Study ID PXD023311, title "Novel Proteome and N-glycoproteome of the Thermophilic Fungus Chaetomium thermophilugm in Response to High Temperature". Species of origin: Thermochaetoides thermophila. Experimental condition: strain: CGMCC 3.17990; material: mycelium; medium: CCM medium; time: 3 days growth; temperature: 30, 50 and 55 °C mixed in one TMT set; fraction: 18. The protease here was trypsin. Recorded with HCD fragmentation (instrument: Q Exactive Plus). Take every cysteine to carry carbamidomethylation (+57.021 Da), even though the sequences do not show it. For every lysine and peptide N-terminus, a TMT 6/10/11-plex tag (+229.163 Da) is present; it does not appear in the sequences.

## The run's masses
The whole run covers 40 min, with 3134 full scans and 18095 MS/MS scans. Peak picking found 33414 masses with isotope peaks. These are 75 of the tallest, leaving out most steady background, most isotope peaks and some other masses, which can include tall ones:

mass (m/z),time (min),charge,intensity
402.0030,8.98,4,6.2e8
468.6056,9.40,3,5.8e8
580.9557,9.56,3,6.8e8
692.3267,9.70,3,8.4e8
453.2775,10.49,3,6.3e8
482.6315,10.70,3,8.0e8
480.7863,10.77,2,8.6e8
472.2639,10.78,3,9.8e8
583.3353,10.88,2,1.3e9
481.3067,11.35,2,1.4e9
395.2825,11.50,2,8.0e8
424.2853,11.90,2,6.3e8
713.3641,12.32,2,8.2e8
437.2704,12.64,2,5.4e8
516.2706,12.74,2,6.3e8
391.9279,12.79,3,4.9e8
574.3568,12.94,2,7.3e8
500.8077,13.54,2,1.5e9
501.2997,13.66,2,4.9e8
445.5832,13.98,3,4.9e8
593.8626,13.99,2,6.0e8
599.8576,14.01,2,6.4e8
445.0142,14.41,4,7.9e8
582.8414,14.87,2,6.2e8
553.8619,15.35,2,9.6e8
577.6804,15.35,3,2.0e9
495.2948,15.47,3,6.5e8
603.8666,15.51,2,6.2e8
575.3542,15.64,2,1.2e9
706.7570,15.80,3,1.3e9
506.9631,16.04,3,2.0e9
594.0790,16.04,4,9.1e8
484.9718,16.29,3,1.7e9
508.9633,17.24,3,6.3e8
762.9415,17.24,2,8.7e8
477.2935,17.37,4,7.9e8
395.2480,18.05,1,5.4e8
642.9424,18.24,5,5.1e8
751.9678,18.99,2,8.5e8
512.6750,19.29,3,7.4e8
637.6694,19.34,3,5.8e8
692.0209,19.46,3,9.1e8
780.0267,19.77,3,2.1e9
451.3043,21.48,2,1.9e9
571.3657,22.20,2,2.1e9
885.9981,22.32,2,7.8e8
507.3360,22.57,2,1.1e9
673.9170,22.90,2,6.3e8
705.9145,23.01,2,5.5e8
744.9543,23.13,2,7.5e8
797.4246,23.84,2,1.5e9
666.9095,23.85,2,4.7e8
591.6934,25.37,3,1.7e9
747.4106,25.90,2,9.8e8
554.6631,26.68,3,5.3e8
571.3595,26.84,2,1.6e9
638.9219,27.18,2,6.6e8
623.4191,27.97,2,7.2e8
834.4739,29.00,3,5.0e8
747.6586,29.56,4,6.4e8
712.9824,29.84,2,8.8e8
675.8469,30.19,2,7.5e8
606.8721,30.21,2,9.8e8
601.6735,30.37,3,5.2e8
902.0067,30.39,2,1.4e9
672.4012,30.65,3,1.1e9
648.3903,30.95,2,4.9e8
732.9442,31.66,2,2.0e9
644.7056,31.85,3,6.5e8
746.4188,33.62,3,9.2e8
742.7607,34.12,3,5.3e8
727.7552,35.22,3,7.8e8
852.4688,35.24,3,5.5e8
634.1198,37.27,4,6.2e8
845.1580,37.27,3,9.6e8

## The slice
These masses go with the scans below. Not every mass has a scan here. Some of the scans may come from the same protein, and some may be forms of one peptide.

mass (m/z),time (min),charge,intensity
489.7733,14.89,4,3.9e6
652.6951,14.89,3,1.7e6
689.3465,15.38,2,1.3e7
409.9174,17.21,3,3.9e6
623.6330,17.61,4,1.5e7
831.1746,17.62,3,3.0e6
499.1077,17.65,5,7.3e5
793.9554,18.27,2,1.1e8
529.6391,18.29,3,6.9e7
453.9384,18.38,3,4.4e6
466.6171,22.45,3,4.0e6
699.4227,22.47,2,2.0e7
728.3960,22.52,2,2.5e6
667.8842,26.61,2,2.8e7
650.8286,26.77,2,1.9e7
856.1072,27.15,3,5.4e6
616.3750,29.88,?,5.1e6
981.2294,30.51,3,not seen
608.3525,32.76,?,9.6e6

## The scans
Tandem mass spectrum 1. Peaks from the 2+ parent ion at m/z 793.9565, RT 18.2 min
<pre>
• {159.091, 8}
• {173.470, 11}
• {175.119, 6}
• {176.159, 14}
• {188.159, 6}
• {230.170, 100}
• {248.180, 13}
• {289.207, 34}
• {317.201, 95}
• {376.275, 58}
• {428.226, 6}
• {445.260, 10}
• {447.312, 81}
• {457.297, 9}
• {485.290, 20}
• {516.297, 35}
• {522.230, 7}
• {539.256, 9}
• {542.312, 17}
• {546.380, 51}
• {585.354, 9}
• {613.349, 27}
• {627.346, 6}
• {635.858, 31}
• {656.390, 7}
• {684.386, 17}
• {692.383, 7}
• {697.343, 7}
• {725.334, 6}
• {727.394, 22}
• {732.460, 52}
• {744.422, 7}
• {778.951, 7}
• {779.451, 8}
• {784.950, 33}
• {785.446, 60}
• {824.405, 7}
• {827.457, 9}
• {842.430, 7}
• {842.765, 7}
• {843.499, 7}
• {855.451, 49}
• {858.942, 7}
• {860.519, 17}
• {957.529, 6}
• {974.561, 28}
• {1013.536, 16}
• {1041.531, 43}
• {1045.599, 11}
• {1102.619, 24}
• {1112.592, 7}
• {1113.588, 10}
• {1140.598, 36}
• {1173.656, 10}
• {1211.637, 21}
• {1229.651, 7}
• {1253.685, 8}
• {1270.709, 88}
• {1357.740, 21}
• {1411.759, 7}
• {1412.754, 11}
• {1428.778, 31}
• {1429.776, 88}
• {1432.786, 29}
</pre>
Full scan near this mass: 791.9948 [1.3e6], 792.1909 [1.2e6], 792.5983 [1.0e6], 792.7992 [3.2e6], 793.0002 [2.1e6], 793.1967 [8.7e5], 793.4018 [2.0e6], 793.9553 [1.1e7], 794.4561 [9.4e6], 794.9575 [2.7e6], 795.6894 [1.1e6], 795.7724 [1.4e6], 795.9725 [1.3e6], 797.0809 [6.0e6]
Interpreted peaks: 159.091 (Imm-W) | 230.170 (cleaved tag) | 289.207 (a1+) | 317.201 (b1+) | 376.275 (y1+) | 447.312 (y2+) | 457.297 (a3+) | 485.290 (b3+) | 539.256 (internal-PAGANQ) | 542.312 (b4+) | 546.380 (y3+) | 585.354 (a5+) | 613.349 (b5+) | 627.346 (y10-NH3++) | 635.858 (y10++) | 727.394 (b6+) | 732.460 (y4+) | 784.950 (parent-H2O++) | 785.446 (parent-NH3++) | 827.457 (a7+) | 843.499 (y5-NH3+) | 855.451 (b7+) | 860.519 (y5+) | 957.529 (y6-NH3+) | 974.561 (y6+) | 1013.536 (a8+) | 1041.531 (b8+) | 1045.599 (y7+) | 1102.619 (y8+) | 1140.598 (b9+) | 1173.656 (y9+) | 1211.637 (b10+) | 1253.685 (y10-NH3+) | 1270.709 (y10+)
ID: SPAGANQWVAK (prob. 99%)
From: Catalase-peroxidase (katG, G0SFS6, Chaetomium thermophilum)

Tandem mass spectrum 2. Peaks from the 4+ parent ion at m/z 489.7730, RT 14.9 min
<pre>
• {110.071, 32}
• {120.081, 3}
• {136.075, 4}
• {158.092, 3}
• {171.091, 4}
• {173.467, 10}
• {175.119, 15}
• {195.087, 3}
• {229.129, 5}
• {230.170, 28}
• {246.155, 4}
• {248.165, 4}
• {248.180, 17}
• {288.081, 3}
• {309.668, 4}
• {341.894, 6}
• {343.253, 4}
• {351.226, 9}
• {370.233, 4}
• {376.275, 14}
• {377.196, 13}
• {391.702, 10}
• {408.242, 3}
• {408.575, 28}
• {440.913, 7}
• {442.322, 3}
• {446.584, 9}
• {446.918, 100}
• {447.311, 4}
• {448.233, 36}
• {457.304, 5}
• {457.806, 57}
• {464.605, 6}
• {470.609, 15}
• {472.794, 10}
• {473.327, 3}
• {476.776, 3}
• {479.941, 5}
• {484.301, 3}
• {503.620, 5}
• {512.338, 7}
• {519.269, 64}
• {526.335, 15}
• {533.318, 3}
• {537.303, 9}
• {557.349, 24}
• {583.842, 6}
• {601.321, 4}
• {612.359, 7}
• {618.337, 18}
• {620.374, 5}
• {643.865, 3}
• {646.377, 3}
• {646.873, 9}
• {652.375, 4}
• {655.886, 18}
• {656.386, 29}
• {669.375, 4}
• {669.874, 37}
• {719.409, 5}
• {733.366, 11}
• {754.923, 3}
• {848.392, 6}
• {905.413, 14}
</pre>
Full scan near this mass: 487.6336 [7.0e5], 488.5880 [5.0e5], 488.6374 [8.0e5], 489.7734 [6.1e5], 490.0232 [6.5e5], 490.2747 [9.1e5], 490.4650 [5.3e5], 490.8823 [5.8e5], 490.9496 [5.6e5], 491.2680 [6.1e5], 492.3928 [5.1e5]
Interpreted peaks: 110.071 (Imm-H) | 158.092 (y1-NH3+) | 175.119 (y1+) | 195.087 (internal-HG) | 229.129 (y2-NH3+) | 230.170 (cleaved tag) | 246.155 (y2+) | 288.081 (internal-GDD) | 343.253 (b1+) | 351.226 (b5+++) | 370.233 (b6+++) | 377.196 (y3+) | 408.575 (b7+++) | 442.322 (b2+) | 446.918 (b8+++) | 448.233 (y4+) | 457.806 (b4++) | 479.941 (b9+++) | 503.620 (b10+++) | 519.269 (y5+) | 526.335 (b5++) | 557.349 (b3+) | 612.359 (b7++) | 618.337 (y6+) | 669.874 (b8++) | 719.409 (b9++) | 733.366 (y7+) | 754.923 (b10++) | 848.392 (y8+) | 905.413 (y9+)
ID: LVDKHGDDVAAMAR (prob. 99%)
From: Nucleolar protein 16 (CTHT_0029200, G0S832, Chaetomium thermophilum)

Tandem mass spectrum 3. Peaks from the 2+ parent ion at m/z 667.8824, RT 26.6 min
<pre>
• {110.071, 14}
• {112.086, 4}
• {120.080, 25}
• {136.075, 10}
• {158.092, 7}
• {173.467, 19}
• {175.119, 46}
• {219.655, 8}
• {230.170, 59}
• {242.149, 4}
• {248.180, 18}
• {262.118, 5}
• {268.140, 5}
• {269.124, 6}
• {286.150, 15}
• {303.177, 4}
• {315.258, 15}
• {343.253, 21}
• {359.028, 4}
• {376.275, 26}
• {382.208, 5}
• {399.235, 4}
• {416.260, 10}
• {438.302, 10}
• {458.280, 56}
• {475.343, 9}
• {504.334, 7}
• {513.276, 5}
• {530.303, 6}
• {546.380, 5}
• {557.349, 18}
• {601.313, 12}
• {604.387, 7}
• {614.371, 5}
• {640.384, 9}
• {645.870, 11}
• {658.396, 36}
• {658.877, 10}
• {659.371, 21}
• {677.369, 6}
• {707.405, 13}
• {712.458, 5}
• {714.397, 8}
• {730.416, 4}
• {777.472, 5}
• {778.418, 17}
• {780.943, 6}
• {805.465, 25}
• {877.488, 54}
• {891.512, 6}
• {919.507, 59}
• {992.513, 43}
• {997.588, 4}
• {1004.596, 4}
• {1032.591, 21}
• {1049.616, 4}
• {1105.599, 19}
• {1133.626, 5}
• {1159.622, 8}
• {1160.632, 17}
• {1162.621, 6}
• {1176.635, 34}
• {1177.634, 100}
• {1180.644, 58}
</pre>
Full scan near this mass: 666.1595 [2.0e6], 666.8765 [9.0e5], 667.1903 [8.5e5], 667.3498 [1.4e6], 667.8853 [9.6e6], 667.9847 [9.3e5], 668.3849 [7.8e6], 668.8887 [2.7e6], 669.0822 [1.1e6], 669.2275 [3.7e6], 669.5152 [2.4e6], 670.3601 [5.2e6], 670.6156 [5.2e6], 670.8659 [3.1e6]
Interpreted peaks: 112.086 (Imm-R-NH3) | 120.080 (Imm-F) | 158.092 (y1-NH3+) | 175.119 (y1+) | 230.170 (cleaved tag) | 242.149 (internal-LQ) | 262.118 (internal-FN) | 286.150 (y2-NH3+) | 303.177 (y2+) | 315.258 (a1+) | 343.253 (b1+) | 399.235 (y3-NH3+) | 416.260 (y3+) | 458.280 (b2+) | 513.276 (y4-NH3+) | 530.303 (y4+) | 557.349 (b3+) | 640.384 (b4-H2O+) | 658.396 (b4+) | 658.877 (parent-H2O++) | 659.371 (parent-NH3++) | 677.369 (y5+) | 777.472 (a5+) | 778.418 (y6+) | 805.465 (b5+) | 877.488 (y7+) | 891.512 (a6+) | 919.507 (b6+) | 992.513 (y8+) | 1004.596 (a7+) | 1032.591 (b7+)
ID: LDVTFNLQR (prob. 99%)
From: Homoserine kinase (CTHT_0062710, G0SE72, Chaetomium thermophilum)

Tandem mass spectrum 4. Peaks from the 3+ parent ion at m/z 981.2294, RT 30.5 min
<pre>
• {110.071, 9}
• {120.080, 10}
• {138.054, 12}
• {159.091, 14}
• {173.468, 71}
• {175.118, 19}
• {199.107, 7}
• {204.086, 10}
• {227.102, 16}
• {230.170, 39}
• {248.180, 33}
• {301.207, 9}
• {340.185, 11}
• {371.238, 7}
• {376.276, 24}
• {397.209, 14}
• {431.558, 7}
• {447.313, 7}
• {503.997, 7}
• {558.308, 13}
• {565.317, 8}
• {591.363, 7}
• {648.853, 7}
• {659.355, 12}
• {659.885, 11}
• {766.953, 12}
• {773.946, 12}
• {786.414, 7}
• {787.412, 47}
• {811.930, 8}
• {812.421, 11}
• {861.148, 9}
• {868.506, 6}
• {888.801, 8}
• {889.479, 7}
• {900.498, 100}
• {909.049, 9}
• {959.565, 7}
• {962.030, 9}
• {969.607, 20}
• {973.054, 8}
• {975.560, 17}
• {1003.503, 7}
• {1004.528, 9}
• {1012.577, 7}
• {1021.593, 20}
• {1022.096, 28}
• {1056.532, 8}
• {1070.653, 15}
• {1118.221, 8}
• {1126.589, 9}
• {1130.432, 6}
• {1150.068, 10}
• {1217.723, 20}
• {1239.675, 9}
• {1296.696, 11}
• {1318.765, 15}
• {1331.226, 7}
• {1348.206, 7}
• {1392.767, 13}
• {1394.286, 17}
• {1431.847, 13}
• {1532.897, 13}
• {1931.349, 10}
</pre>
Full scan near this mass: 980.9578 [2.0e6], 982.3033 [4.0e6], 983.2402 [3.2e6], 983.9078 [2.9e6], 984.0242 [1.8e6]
Interpreted peaks: 120.080 (Imm-F) | 175.118 (y1+) | 199.107 (internal-PE-CO) | 227.102 (internal-PE) | 230.170 (cleaved tag) | 301.207 (b1+) | 340.185 (internal-IPE) | 371.238 (y3+) | 397.209 (internal-PELG) | 558.308 (b3+) | 659.355 (b4+) | 659.885 (y10++) | 766.953 (y12++) | 787.412 (b5+) | 900.498 (b6+) | 969.607 (y7+) | 975.560 (parent-NH3+++) | 1021.593 (y17++) | 1022.096 (y17++ 13C) | 1070.653 (y8+) | 1126.589 (b8+) | 1217.723 (y9+) | 1239.675 (b9+) | 1296.696 (b10+) | 1318.765 (y10+) | 1392.767 (b11-NH3+) | 1431.847 (y11+) | 1532.897 (y12+)
ID: AQETQIPELGITLTFTGPSKPVR (prob. 99%)
From: Trafficking protein particle complex II-specific subunit 65 IgD3 domain-containing protein (CTHT_0059970, G0SEW8, Chaetomium thermophilum)

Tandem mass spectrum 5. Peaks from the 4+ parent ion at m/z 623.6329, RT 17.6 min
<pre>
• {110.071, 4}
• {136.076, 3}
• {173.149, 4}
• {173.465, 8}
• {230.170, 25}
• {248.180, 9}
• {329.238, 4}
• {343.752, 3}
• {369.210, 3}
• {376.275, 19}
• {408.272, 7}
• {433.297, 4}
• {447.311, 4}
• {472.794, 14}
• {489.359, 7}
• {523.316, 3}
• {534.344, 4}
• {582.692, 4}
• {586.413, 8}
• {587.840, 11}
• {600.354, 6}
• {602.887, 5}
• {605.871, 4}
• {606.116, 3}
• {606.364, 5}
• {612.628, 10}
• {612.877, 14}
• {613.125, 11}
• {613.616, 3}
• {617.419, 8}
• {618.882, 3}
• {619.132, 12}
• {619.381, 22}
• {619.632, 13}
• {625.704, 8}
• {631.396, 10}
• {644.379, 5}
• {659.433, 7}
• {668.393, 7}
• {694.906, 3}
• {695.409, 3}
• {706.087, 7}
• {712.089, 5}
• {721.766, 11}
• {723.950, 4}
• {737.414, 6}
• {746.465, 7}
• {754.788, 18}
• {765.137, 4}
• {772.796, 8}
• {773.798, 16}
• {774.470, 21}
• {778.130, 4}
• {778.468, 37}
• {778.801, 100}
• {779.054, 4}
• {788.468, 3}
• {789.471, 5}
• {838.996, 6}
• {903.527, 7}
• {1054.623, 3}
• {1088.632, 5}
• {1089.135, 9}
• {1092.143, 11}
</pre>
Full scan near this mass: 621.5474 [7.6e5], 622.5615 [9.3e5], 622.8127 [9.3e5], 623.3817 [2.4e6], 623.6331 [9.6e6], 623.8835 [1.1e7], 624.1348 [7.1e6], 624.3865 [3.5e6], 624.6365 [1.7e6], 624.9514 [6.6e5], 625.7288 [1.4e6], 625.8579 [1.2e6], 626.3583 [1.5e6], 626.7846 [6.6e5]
Interpreted peaks: 230.170 (cleaved tag) | 329.238 (b1+) | 343.752 (b2++) | 376.275 (y1+) | 408.272 (b3++) | 472.794 (b4++) | 489.359 (y2+) | 523.316 (b5++) | 582.692 (b9+++) | 587.840 (b6++) | 602.887 (y6++) | 617.419 (y3+) | 619.132 (parent-H2O++++) | 619.381 (parent-NH3++++) | 619.632 (parent-NH3++++ 13C) | 625.704 (b10+++) | 644.379 (b7++) | 659.433 (y7++) | 668.393 (b11+++) | 694.906 (b8++) | 695.409 (b8++ 13C) | 706.087 (b12+++) | 721.766 (y12+++) | 723.950 (y8++) | 746.465 (y4+) | 774.470 (y9++) | 838.996 (y10++)
ID: VKEETELTKEQLK (prob. 99%)
From: 26S proteasome regulatory subunit rpn11-like protein (CTHT_0055580, G0SC18, Chaetomium thermophilum)

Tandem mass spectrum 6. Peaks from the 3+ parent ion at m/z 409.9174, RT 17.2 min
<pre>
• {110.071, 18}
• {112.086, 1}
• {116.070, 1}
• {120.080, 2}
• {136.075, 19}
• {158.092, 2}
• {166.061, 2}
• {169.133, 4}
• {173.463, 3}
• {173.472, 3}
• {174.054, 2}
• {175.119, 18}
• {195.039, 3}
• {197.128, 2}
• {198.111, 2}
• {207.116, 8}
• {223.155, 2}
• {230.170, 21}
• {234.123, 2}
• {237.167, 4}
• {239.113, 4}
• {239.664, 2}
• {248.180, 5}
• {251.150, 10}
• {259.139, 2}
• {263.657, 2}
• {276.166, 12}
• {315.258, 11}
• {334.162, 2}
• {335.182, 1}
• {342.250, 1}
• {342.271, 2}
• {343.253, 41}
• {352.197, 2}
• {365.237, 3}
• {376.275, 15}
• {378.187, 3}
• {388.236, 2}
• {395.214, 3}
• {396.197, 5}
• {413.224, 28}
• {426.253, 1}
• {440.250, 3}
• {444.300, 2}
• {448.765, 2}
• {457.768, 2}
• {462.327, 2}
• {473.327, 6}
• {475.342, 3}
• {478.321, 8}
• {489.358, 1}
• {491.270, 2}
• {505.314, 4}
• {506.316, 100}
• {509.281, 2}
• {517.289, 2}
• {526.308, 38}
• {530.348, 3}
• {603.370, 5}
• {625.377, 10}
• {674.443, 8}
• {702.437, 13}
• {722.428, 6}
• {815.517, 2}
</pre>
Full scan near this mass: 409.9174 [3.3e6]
Interpreted peaks: 110.071 (Imm-H) | 112.086 (Imm-R-NH3) | 136.075 (Imm-Y) | 158.092 (y1-NH3+) | 169.133 (internal-PV-CO) | 175.119 (y1+) | 197.128 (internal-PV) | 198.111 (y3-H2O++) | 207.116 (y3++) | 223.155 (internal-LH-CO) | 230.170 (cleaved tag) | 239.113 (internal-HT) | 251.150 (internal-LH) | 259.139 (y2-NH3+) | 263.657 (y4++) | 276.166 (y2+) | 315.258 (a1+) | 343.253 (b1+) | 352.197 (internal-LHT) | 395.214 (y3-H2O+) | 396.197 (y3-NH3+) | 413.224 (y3+) | 478.321 (a2+) | 506.316 (b2+) | 509.281 (y4-NH3+) | 526.308 (y4+) | 603.370 (b3+) | 625.377 (y5+) | 674.443 (a4+) | 702.437 (b4+) | 722.428 (y6+) | 815.517 (b5+)
ID: IYPVLHTR (prob. 99%)
From: Trafficking protein particle complex II-specific subunit 65 IgD3 domain-containing protein (CTHT_0059970, G0SEW8, Chaetomium thermophilum)

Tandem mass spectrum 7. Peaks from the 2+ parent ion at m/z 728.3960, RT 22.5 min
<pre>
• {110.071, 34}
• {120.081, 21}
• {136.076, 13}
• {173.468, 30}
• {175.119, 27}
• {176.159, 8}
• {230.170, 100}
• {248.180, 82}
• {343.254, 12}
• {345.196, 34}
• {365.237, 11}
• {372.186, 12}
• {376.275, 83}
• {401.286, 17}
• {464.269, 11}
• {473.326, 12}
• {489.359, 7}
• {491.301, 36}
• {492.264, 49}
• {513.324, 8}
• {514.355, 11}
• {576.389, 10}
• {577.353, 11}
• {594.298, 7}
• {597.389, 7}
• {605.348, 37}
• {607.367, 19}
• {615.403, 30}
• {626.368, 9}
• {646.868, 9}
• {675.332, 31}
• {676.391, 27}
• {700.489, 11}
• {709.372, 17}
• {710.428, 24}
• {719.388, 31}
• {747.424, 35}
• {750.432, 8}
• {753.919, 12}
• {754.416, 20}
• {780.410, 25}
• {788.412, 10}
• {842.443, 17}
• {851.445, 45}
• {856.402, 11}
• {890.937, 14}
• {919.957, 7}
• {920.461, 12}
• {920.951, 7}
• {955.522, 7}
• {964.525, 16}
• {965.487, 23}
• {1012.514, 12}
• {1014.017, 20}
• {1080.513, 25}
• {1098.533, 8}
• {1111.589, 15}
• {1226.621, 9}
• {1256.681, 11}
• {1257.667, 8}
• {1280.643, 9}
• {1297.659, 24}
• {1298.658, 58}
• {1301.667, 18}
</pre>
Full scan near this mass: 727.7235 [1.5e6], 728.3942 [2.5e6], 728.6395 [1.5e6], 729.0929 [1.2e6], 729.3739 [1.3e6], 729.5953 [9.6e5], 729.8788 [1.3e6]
Interpreted peaks: 120.081 (Imm-F) | 230.170 (cleaved tag) | 345.196 (b1+) | 376.275 (y1+) | 464.269 (a2+) | 491.301 (y2+) | 492.264 (b2+) | 577.353 (a3+) | 605.348 (b3+) | 676.391 (b4+) | 709.372 (y3+) | 719.388 (parent-H2O++) | 747.424 (b5+) | 780.410 (y4+) | 851.445 (y5+) | 964.525 (y6+) | 965.487 (b6+) | 1080.513 (b7+) | 1111.589 (y7+)
ID: DFIAAW[Dioxidation]DK (prob. 90%)
From: Catalase-peroxidase (katG, G0SFS6, Chaetomium thermophilum)

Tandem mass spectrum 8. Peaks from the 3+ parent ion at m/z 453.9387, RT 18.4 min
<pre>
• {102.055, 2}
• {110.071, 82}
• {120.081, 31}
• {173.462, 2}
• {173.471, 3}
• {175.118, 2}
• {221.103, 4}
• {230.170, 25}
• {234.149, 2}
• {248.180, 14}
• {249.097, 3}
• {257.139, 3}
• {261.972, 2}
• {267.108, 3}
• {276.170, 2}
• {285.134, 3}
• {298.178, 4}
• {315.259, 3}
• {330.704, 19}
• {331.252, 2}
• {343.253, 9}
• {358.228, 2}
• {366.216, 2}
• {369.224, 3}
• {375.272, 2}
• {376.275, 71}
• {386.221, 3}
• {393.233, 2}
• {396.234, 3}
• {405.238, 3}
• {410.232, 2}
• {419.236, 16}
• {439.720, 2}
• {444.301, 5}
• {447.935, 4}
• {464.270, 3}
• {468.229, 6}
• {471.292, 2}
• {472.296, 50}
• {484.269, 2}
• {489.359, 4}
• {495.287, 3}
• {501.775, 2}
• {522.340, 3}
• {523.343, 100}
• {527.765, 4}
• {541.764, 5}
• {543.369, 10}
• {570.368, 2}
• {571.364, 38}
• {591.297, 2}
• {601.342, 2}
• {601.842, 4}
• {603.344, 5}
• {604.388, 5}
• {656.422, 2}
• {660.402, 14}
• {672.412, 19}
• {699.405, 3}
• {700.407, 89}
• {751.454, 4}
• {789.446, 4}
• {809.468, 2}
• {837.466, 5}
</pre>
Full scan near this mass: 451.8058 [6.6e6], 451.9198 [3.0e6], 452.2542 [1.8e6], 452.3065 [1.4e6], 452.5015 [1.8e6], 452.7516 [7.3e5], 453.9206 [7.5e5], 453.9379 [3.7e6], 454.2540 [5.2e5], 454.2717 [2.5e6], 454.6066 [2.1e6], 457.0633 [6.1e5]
Interpreted peaks: 102.055 (Imm-E) | 110.071 (Imm-H) | 120.081 (Imm-F) | 230.170 (cleaved tag) | 249.097 (internal-EH-H2O) | 257.139 (internal-HF-CO) | 267.108 (internal-EH) | 285.134 (internal-HF) | 315.259 (a1+) | 330.704 (y3++) | 343.253 (b1+) | 376.275 (y1+) | 386.221 (y4-H2O++) | 410.232 (b5-H2O++) | 419.236 (b5++) | 444.301 (a2+) | 447.935 (parent-H2O+++) | 472.296 (b2+) | 523.343 (y2+) | 543.369 (a3+) | 571.364 (b3+) | 660.402 (y3+) | 672.412 (a4+) | 700.407 (b4+) | 789.446 (y4+) | 809.468 (a5+) | 837.466 (b5+)
ID: LEVEHFK (prob. 99%)
From: COP9 signalosome complex subunit 5 (CTHT_0026970, G0S6V1, Chaetomium thermophilum)

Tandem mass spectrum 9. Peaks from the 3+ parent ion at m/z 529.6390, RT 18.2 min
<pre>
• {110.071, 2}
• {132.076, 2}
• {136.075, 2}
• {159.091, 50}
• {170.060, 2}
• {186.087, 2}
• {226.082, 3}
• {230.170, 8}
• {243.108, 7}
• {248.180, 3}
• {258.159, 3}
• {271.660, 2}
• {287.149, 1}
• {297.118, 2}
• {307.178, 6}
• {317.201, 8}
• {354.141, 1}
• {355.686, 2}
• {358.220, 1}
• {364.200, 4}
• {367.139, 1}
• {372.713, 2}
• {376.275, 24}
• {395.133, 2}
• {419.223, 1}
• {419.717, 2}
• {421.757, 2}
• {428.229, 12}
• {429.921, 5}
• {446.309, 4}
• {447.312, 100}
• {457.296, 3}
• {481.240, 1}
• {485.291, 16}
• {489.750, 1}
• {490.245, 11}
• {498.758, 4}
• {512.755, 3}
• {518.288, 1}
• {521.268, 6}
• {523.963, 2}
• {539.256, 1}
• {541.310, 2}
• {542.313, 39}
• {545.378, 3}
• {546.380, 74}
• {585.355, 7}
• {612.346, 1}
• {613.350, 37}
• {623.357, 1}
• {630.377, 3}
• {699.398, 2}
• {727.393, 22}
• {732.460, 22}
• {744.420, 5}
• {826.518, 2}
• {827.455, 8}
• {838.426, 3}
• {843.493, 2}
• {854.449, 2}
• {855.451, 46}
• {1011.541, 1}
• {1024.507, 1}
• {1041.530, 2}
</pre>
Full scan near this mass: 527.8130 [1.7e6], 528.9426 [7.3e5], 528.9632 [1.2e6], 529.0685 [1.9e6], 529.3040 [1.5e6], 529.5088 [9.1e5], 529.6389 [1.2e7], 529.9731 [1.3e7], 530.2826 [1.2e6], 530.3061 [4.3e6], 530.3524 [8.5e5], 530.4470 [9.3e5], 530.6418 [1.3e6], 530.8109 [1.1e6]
The same neutral mass as scan 1, in a different charge state and at about the same time. Shared peaks include that scan's b5+, b6+, b7+, b8+, y1+, y2+, y3+ and y4+.
Interpreted peaks: 159.091 (Imm-W) | 186.087 (internal-AN) | 230.170 (cleaved tag) | 243.108 (internal-NQ) | 317.201 (b1+) | 358.220 (y4-NH3++) | 376.275 (y1+) | 447.312 (y2+) | 457.296 (a3+) | 485.291 (b3+) | 523.963 (parent-NH3+++) | 539.256 (internal-PAGANQ) | 542.313 (b4+) | 546.380 (y3+) | 585.355 (a5+) | 613.350 (b5+) | 699.398 (a6+) | 727.393 (b6+) | 732.460 (y4+) | 827.455 (a7+) | 838.426 (b7-NH3+) | 843.493 (y5-NH3+) | 855.451 (b7+) | 1024.507 (b8-NH3+) | 1041.530 (b8+)
ID: SPAGANQWVAK (prob. 99%)
From: Catalase-peroxidase (katG, G0SFS6, Chaetomium thermophilum)

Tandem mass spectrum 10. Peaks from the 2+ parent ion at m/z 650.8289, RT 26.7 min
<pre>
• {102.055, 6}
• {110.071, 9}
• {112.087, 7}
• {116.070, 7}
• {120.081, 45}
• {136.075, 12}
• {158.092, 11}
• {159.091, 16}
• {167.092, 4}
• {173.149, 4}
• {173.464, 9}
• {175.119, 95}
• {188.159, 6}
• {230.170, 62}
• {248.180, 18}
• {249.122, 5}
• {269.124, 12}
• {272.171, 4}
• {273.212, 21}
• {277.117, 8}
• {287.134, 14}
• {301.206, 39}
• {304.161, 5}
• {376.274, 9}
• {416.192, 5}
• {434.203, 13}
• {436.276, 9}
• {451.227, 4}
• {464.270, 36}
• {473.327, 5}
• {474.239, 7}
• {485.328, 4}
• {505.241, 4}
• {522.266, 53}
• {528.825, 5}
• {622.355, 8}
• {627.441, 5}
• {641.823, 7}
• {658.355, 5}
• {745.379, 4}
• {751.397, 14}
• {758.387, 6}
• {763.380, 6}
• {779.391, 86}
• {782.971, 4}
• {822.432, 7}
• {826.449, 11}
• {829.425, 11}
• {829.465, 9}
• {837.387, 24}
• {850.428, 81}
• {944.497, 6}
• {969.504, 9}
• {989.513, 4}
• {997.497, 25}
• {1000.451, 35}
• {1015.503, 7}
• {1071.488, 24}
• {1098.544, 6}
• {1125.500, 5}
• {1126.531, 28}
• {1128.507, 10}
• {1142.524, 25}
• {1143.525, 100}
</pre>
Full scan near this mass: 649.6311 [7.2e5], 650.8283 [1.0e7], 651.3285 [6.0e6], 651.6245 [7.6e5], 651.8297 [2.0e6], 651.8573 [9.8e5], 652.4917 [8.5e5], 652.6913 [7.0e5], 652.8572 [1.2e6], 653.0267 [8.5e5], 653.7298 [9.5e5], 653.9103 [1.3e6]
Interpreted peaks: 102.055 (Imm-E) | 112.087 (Imm-R-NH3) | 120.081 (Imm-F) | 136.075 (Imm-Y) | 158.092 (y1-NH3+) | 159.091 (Imm-W) | 175.119 (y1+) | 230.170 (cleaved tag) | 249.122 (internal-FE-CO) | 273.212 (a1+) | 277.117 (internal-FE) | 287.134 (y2-NH3+) | 301.206 (b1+) | 304.161 (y2+) | 434.203 (y3-NH3+) | 436.276 (a2+) | 451.227 (y3+) | 464.270 (b2+) | 505.241 (y4-NH3+) | 522.266 (y4+) | 622.355 (a3+) | 641.823 (parent-H2O++) | 751.397 (a4+) | 779.391 (b4+) | 822.432 (a5+) | 837.387 (y6+) | 850.428 (b5+) | 969.504 (a6+) | 997.497 (b6+) | 1000.451 (y7+) | 1098.544 (a7+) | 1126.531 (b7+)
ID: AYWEAFER (prob. 99%)
From: Uncharacterized protein (CTHT_0066520, G0SGJ2, Chaetomium thermophilum)

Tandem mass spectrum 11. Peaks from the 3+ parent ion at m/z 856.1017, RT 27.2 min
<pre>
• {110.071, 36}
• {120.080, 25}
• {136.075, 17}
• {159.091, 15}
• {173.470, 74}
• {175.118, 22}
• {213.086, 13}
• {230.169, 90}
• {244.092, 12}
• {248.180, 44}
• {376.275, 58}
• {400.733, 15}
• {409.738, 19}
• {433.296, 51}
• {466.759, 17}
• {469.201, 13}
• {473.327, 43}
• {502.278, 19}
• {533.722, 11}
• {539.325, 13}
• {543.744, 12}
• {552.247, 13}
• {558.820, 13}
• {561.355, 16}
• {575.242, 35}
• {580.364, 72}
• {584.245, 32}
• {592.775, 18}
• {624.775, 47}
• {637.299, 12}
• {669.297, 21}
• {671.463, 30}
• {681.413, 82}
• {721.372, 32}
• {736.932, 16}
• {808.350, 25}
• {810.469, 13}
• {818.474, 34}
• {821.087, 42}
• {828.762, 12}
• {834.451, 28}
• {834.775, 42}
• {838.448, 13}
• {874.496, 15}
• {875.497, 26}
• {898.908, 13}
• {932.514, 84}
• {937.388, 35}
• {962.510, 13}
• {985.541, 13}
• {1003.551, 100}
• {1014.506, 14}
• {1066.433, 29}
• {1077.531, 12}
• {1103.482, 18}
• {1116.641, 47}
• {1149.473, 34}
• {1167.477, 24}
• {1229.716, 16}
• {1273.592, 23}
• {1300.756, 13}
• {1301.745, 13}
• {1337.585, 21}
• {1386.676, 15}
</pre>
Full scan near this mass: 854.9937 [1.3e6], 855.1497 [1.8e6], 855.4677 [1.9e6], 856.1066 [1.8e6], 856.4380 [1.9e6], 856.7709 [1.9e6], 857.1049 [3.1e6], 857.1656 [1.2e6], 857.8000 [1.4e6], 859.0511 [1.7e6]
Interpreted peaks: 110.071 (Imm-H) | 120.080 (Imm-F) | 230.169 (cleaved tag) | 376.275 (y1+) | 400.733 (y5-H2O++) | 409.738 (y5++) | 433.296 (y2+) | 466.759 (y7++) | 502.278 (y8++) | 558.820 (y9++) | 580.364 (y3+) | 681.413 (y4+) | 808.350 (b5+) | 818.474 (y5+) | 834.775 (parent-CH4SO+++) | 875.497 (y6+) | 932.514 (y7+) | 937.388 (b6+) | 985.541 (y8-H2O+) | 1003.551 (y8+) | 1066.433 (b7+) | 1103.482 (b8-CH4SO+) | 1116.641 (y9+) | 1149.473 (b8-H2O+) | 1167.477 (b8+) | 1229.716 (y10+) | 1273.592 (b10-CH4SO+) | 1300.756 (y11+) | 1337.585 (b10+) | 1386.676 (b11-CH4SO+)
ID: M[Oxidation]AMNDEETVALIAGGHTFGK (prob. 55%); MAM[Oxidation]NDEETVALIAGGHTFGK (prob. 40%)
The site of the modification is ambiguous.
From: Catalase-peroxidase (katG, G0SFS6, Chaetomium thermophilum)

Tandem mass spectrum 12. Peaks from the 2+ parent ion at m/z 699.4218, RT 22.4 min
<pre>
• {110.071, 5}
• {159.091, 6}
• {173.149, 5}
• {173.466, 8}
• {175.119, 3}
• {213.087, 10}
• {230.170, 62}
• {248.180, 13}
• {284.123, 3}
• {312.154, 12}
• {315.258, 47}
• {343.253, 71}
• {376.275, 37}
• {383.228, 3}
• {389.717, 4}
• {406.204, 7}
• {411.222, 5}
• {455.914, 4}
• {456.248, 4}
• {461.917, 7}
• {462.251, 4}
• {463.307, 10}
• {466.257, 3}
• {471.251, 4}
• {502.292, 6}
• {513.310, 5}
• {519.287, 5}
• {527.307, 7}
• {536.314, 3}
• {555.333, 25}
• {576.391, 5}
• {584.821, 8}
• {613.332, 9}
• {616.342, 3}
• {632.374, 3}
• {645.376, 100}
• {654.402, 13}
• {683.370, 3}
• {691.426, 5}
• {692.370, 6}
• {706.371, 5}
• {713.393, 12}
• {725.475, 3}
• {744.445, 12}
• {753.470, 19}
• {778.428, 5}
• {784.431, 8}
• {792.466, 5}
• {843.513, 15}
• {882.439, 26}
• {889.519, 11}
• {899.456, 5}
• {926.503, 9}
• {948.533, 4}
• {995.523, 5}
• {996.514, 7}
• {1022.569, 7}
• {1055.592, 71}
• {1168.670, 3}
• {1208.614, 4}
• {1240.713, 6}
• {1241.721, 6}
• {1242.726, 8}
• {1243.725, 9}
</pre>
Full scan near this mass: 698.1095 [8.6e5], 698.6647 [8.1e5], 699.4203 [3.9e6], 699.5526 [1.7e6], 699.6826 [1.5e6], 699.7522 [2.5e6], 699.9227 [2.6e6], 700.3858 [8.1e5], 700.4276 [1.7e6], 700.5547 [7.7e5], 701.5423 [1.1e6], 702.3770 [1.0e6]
Interpreted peaks: 213.087 (internal-PD) | 230.170 (cleaved tag) | 312.154 (internal-PDV) | 315.258 (a1+) | 343.253 (b1+) | 376.275 (y1+) | 411.222 (internal-PDVV) | 555.333 (b3+) | 645.376 (y4+) | 654.402 (b4+) | 725.475 (a5+) | 744.445 (y5+) | 753.470 (b5+) | 843.513 (y6+) | 1022.569 (b8+) | 1055.592 (y8+)
ID: IPDVVPGDK (prob. 99%)
From: GH16 domain-containing protein (CTHT_0023010, G0S4P0, Chaetomium thermophilum)

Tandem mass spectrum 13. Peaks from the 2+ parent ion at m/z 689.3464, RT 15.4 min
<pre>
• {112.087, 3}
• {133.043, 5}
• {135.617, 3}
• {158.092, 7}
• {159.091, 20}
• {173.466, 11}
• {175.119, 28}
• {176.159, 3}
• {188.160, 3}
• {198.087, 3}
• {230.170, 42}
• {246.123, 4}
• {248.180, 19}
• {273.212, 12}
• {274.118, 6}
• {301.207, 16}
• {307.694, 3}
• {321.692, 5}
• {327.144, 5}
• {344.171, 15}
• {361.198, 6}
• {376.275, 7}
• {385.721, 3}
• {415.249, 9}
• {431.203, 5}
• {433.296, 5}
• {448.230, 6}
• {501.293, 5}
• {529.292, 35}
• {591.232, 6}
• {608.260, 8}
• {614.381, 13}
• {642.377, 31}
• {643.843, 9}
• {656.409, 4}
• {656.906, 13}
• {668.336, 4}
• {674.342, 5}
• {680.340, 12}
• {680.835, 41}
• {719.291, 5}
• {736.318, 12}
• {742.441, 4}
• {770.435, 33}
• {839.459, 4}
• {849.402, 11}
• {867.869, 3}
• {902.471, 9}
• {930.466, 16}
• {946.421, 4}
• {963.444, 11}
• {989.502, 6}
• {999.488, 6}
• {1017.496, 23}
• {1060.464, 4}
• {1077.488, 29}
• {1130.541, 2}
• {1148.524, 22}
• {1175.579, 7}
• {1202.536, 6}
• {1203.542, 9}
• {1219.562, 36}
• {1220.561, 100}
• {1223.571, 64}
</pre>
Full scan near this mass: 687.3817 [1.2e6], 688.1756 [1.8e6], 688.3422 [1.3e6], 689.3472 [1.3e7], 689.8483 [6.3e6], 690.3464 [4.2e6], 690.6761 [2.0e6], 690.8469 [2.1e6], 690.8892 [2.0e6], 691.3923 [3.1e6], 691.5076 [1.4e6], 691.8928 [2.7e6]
Interpreted peaks: 112.087 (Imm-R-NH3) | 133.043 (Imm-C(cam)) | 158.092 (y1-NH3+) | 159.091 (Imm-W) | 175.119 (y1+) | 230.170 (cleaved tag) | 246.123 (internal-SW-CO) | 273.212 (a1+) | 274.118 (internal-SW) | 301.207 (b1+) | 344.171 (y2-NH3+) | 361.198 (y2+) | 415.249 (b2+) | 431.203 (y3-NH3+) | 448.230 (y3+) | 501.293 (a3+) | 529.292 (b3+) | 591.232 (y4-NH3+) | 608.260 (y4+) | 614.381 (a4+) | 642.377 (b4+) | 680.340 (parent-H2O++) | 680.835 (parent-NH3++) | 719.291 (y5-NH3+) | 736.318 (y5+) | 742.441 (a5+) | 770.435 (b5+) | 849.402 (y6+) | 902.471 (a6+) | 930.466 (b6+) | 946.421 (y7-NH3+) | 963.444 (y7+) | 989.502 (a7+) | 999.488 (b7-H2O+) | 1017.496 (b7+) | 1060.464 (y8-NH3+) | 1077.488 (y8+)
ID: ANNIQCSWR (prob. 99%)
From: Homoserine kinase (CTHT_0062710, G0SE72, Chaetomium thermophilum)

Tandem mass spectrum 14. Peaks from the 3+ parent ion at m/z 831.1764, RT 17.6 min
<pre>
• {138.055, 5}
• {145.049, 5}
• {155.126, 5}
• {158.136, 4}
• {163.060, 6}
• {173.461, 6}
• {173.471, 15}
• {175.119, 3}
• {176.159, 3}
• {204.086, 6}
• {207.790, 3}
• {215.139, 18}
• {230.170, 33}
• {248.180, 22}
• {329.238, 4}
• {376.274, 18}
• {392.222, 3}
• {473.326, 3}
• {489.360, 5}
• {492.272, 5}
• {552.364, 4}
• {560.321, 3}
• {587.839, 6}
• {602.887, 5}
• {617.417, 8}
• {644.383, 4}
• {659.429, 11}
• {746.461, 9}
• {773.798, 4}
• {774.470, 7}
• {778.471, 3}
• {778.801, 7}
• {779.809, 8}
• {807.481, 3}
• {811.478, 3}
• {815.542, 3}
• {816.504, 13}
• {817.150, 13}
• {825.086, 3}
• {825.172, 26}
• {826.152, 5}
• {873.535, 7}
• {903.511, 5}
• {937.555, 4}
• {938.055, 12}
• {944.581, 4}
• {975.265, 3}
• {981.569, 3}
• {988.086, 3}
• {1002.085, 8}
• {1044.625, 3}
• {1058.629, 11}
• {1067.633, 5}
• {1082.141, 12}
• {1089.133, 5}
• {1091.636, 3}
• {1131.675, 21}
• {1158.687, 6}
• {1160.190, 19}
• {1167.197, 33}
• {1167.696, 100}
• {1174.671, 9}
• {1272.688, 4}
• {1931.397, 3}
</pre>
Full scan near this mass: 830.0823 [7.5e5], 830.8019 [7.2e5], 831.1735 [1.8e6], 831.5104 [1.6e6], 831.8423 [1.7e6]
The same neutral mass as scan 5, at another charge and at about the same time. The peaks in common include that scan's b7++, y1+, y2+, y3+, y4+, y6++, y7++ and y9++.
Interpreted peaks: 230.170 (cleaved tag) | 329.238 (b1+) | 376.274 (y1+) | 489.360 (y2+) | 552.364 (y5++) | 587.839 (b6++) | 602.887 (y6++) | 617.417 (y3+) | 644.383 (b7++) | 659.429 (y7++) | 746.461 (y4+) | 774.470 (y9++) | 815.542 (b3+) | 825.172 (parent-H2O+++) | 873.535 (b9++) | 903.511 (y11++) | 938.055 (b10++) | 944.581 (b4+) | 1002.085 (b11++) | 1058.629 (b12++) | 1082.141 (y12++) | 1174.671 (b6+)
ID: VKEETELTKEQLK (prob. 99%)
From: 26S proteasome regulatory subunit rpn11-like protein (CTHT_0055580, G0SC18, Chaetomium thermophilum)

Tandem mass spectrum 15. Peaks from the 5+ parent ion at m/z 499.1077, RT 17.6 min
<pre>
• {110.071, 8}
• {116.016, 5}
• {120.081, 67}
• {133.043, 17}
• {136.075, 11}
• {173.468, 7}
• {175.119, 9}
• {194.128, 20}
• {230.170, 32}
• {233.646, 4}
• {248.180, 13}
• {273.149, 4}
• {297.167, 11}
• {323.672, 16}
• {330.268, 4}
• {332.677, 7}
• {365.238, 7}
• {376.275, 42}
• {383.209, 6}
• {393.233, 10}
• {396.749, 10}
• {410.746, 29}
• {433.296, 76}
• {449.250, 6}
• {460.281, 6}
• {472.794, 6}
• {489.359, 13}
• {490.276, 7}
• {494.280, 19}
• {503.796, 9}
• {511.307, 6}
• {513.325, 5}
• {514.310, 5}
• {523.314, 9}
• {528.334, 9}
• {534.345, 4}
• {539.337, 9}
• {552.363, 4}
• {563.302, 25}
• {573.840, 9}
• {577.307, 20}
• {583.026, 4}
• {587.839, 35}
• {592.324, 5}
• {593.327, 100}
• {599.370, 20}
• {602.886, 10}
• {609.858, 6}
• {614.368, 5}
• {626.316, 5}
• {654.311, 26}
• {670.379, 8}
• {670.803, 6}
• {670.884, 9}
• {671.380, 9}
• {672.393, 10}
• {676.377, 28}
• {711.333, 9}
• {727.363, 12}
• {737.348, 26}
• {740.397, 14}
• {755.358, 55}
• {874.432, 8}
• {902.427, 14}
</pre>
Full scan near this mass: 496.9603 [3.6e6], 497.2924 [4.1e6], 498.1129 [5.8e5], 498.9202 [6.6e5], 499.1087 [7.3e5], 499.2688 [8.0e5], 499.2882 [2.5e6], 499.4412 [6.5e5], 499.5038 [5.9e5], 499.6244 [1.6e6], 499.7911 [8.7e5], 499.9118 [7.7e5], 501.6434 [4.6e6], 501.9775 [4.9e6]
The same neutral mass as scan 5, in a different charge state and at about the same time. Recurring here: that scan's b4++, b5++, b6++, y1+, y2+ and y6++.
Interpreted peaks: 230.170 (cleaved tag) | 376.275 (y1+) | 472.794 (b4++) | 489.359 (y2+) | 514.310 (b5-H2O++) | 523.314 (b5++) | 552.363 (y5++) | 587.839 (b6++) | 602.886 (y6++)
ID: VKEETELTKEQLK (prob. 90%)
From: 26S proteasome regulatory subunit rpn11-like protein (CTHT_0055580, G0SC18, Chaetomium thermophilum)
Probably mixed in: YTCTFCGK [z=3] - 433.296 (y2+) | 494.280 (b2+) | 593.327 (y3+) | 654.311 (b3+) | 740.397 (y4+) | 755.358 (b4+) | 902.427 (b5+)

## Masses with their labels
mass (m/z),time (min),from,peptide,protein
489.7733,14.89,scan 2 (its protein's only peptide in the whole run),LVDKHGDDVAAMAR,Nucleolar protein 16 (G0S832) (rests on one peptide)
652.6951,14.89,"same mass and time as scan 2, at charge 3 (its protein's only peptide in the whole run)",LVDKHGDDVAAMAR,Nucleolar protein 16 (G0S832) (rests on one peptide)
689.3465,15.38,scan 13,ANNIQCSWR,Homoserine kinase (G0SE72)
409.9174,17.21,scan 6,IYPVLHTR,Trafficking protein particle complex II-specific subunit 65 IgD3 domain-containing protein (G0SEW8)
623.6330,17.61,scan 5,VKEETELTKEQLK,26S proteasome regulatory subunit rpn11-like protein (G0SC18)
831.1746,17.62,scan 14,VKEETELTKEQLK,26S proteasome regulatory subunit rpn11-like protein (G0SC18)
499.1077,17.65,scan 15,VKEETELTKEQLK,26S proteasome regulatory subunit rpn11-like protein (G0SC18)
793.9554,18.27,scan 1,SPAGANQWVAK,katG
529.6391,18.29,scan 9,SPAGANQWVAK,katG
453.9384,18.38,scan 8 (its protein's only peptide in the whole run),LEVEHFK,COP9 signalosome complex subunit 5 (G0S6V1) (rests on one peptide)
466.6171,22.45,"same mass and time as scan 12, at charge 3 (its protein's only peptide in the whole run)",IPDVVPGDK,GH16 domain-containing protein (G0S4P0) (rests on one peptide)
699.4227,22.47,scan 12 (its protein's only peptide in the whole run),IPDVVPGDK,GH16 domain-containing protein (G0S4P0) (rests on one peptide)
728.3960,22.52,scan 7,DFIAAW[Dioxidation]DK,katG
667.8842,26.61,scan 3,LDVTFNLQR,Homoserine kinase (G0SE72)
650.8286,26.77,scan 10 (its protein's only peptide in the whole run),AYWEAFER,Uncharacterized protein (G0SGJ2) (rests on one peptide)
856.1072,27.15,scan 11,M[Oxidation]AMNDEETVALIAGGHTFGK (site uncertain),katG
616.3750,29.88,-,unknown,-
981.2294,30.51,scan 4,AQETQIPELGITLTFTGPSKPVR,Trafficking protein particle complex II-specific subunit 65 IgD3 domain-containing protein (G0SEW8)
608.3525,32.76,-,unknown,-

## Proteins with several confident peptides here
- Scans 1, 7, 9 and 11: 3 peptides of Catalase-peroxidase (katG, G0SFS6, Chaetomium thermophilum). These scans cover residues 244-263, 335-345 and 704-711 of its 723 residues.
- Scans 3 and 13: 2 peptides of Homoserine kinase (CTHT_0062710, G0SE72, Chaetomium thermophilum). These scans cover residues 241-249 and 335-343 of its 357 residues.
- Scans 4 and 6: 2 peptides of Trafficking protein particle complex II-specific subunit 65 IgD3 domain-containing protein (CTHT_0059970, G0SEW8, Chaetomium thermophilum). These scans cover residues 249-256 and 441-463 of its 649 residues.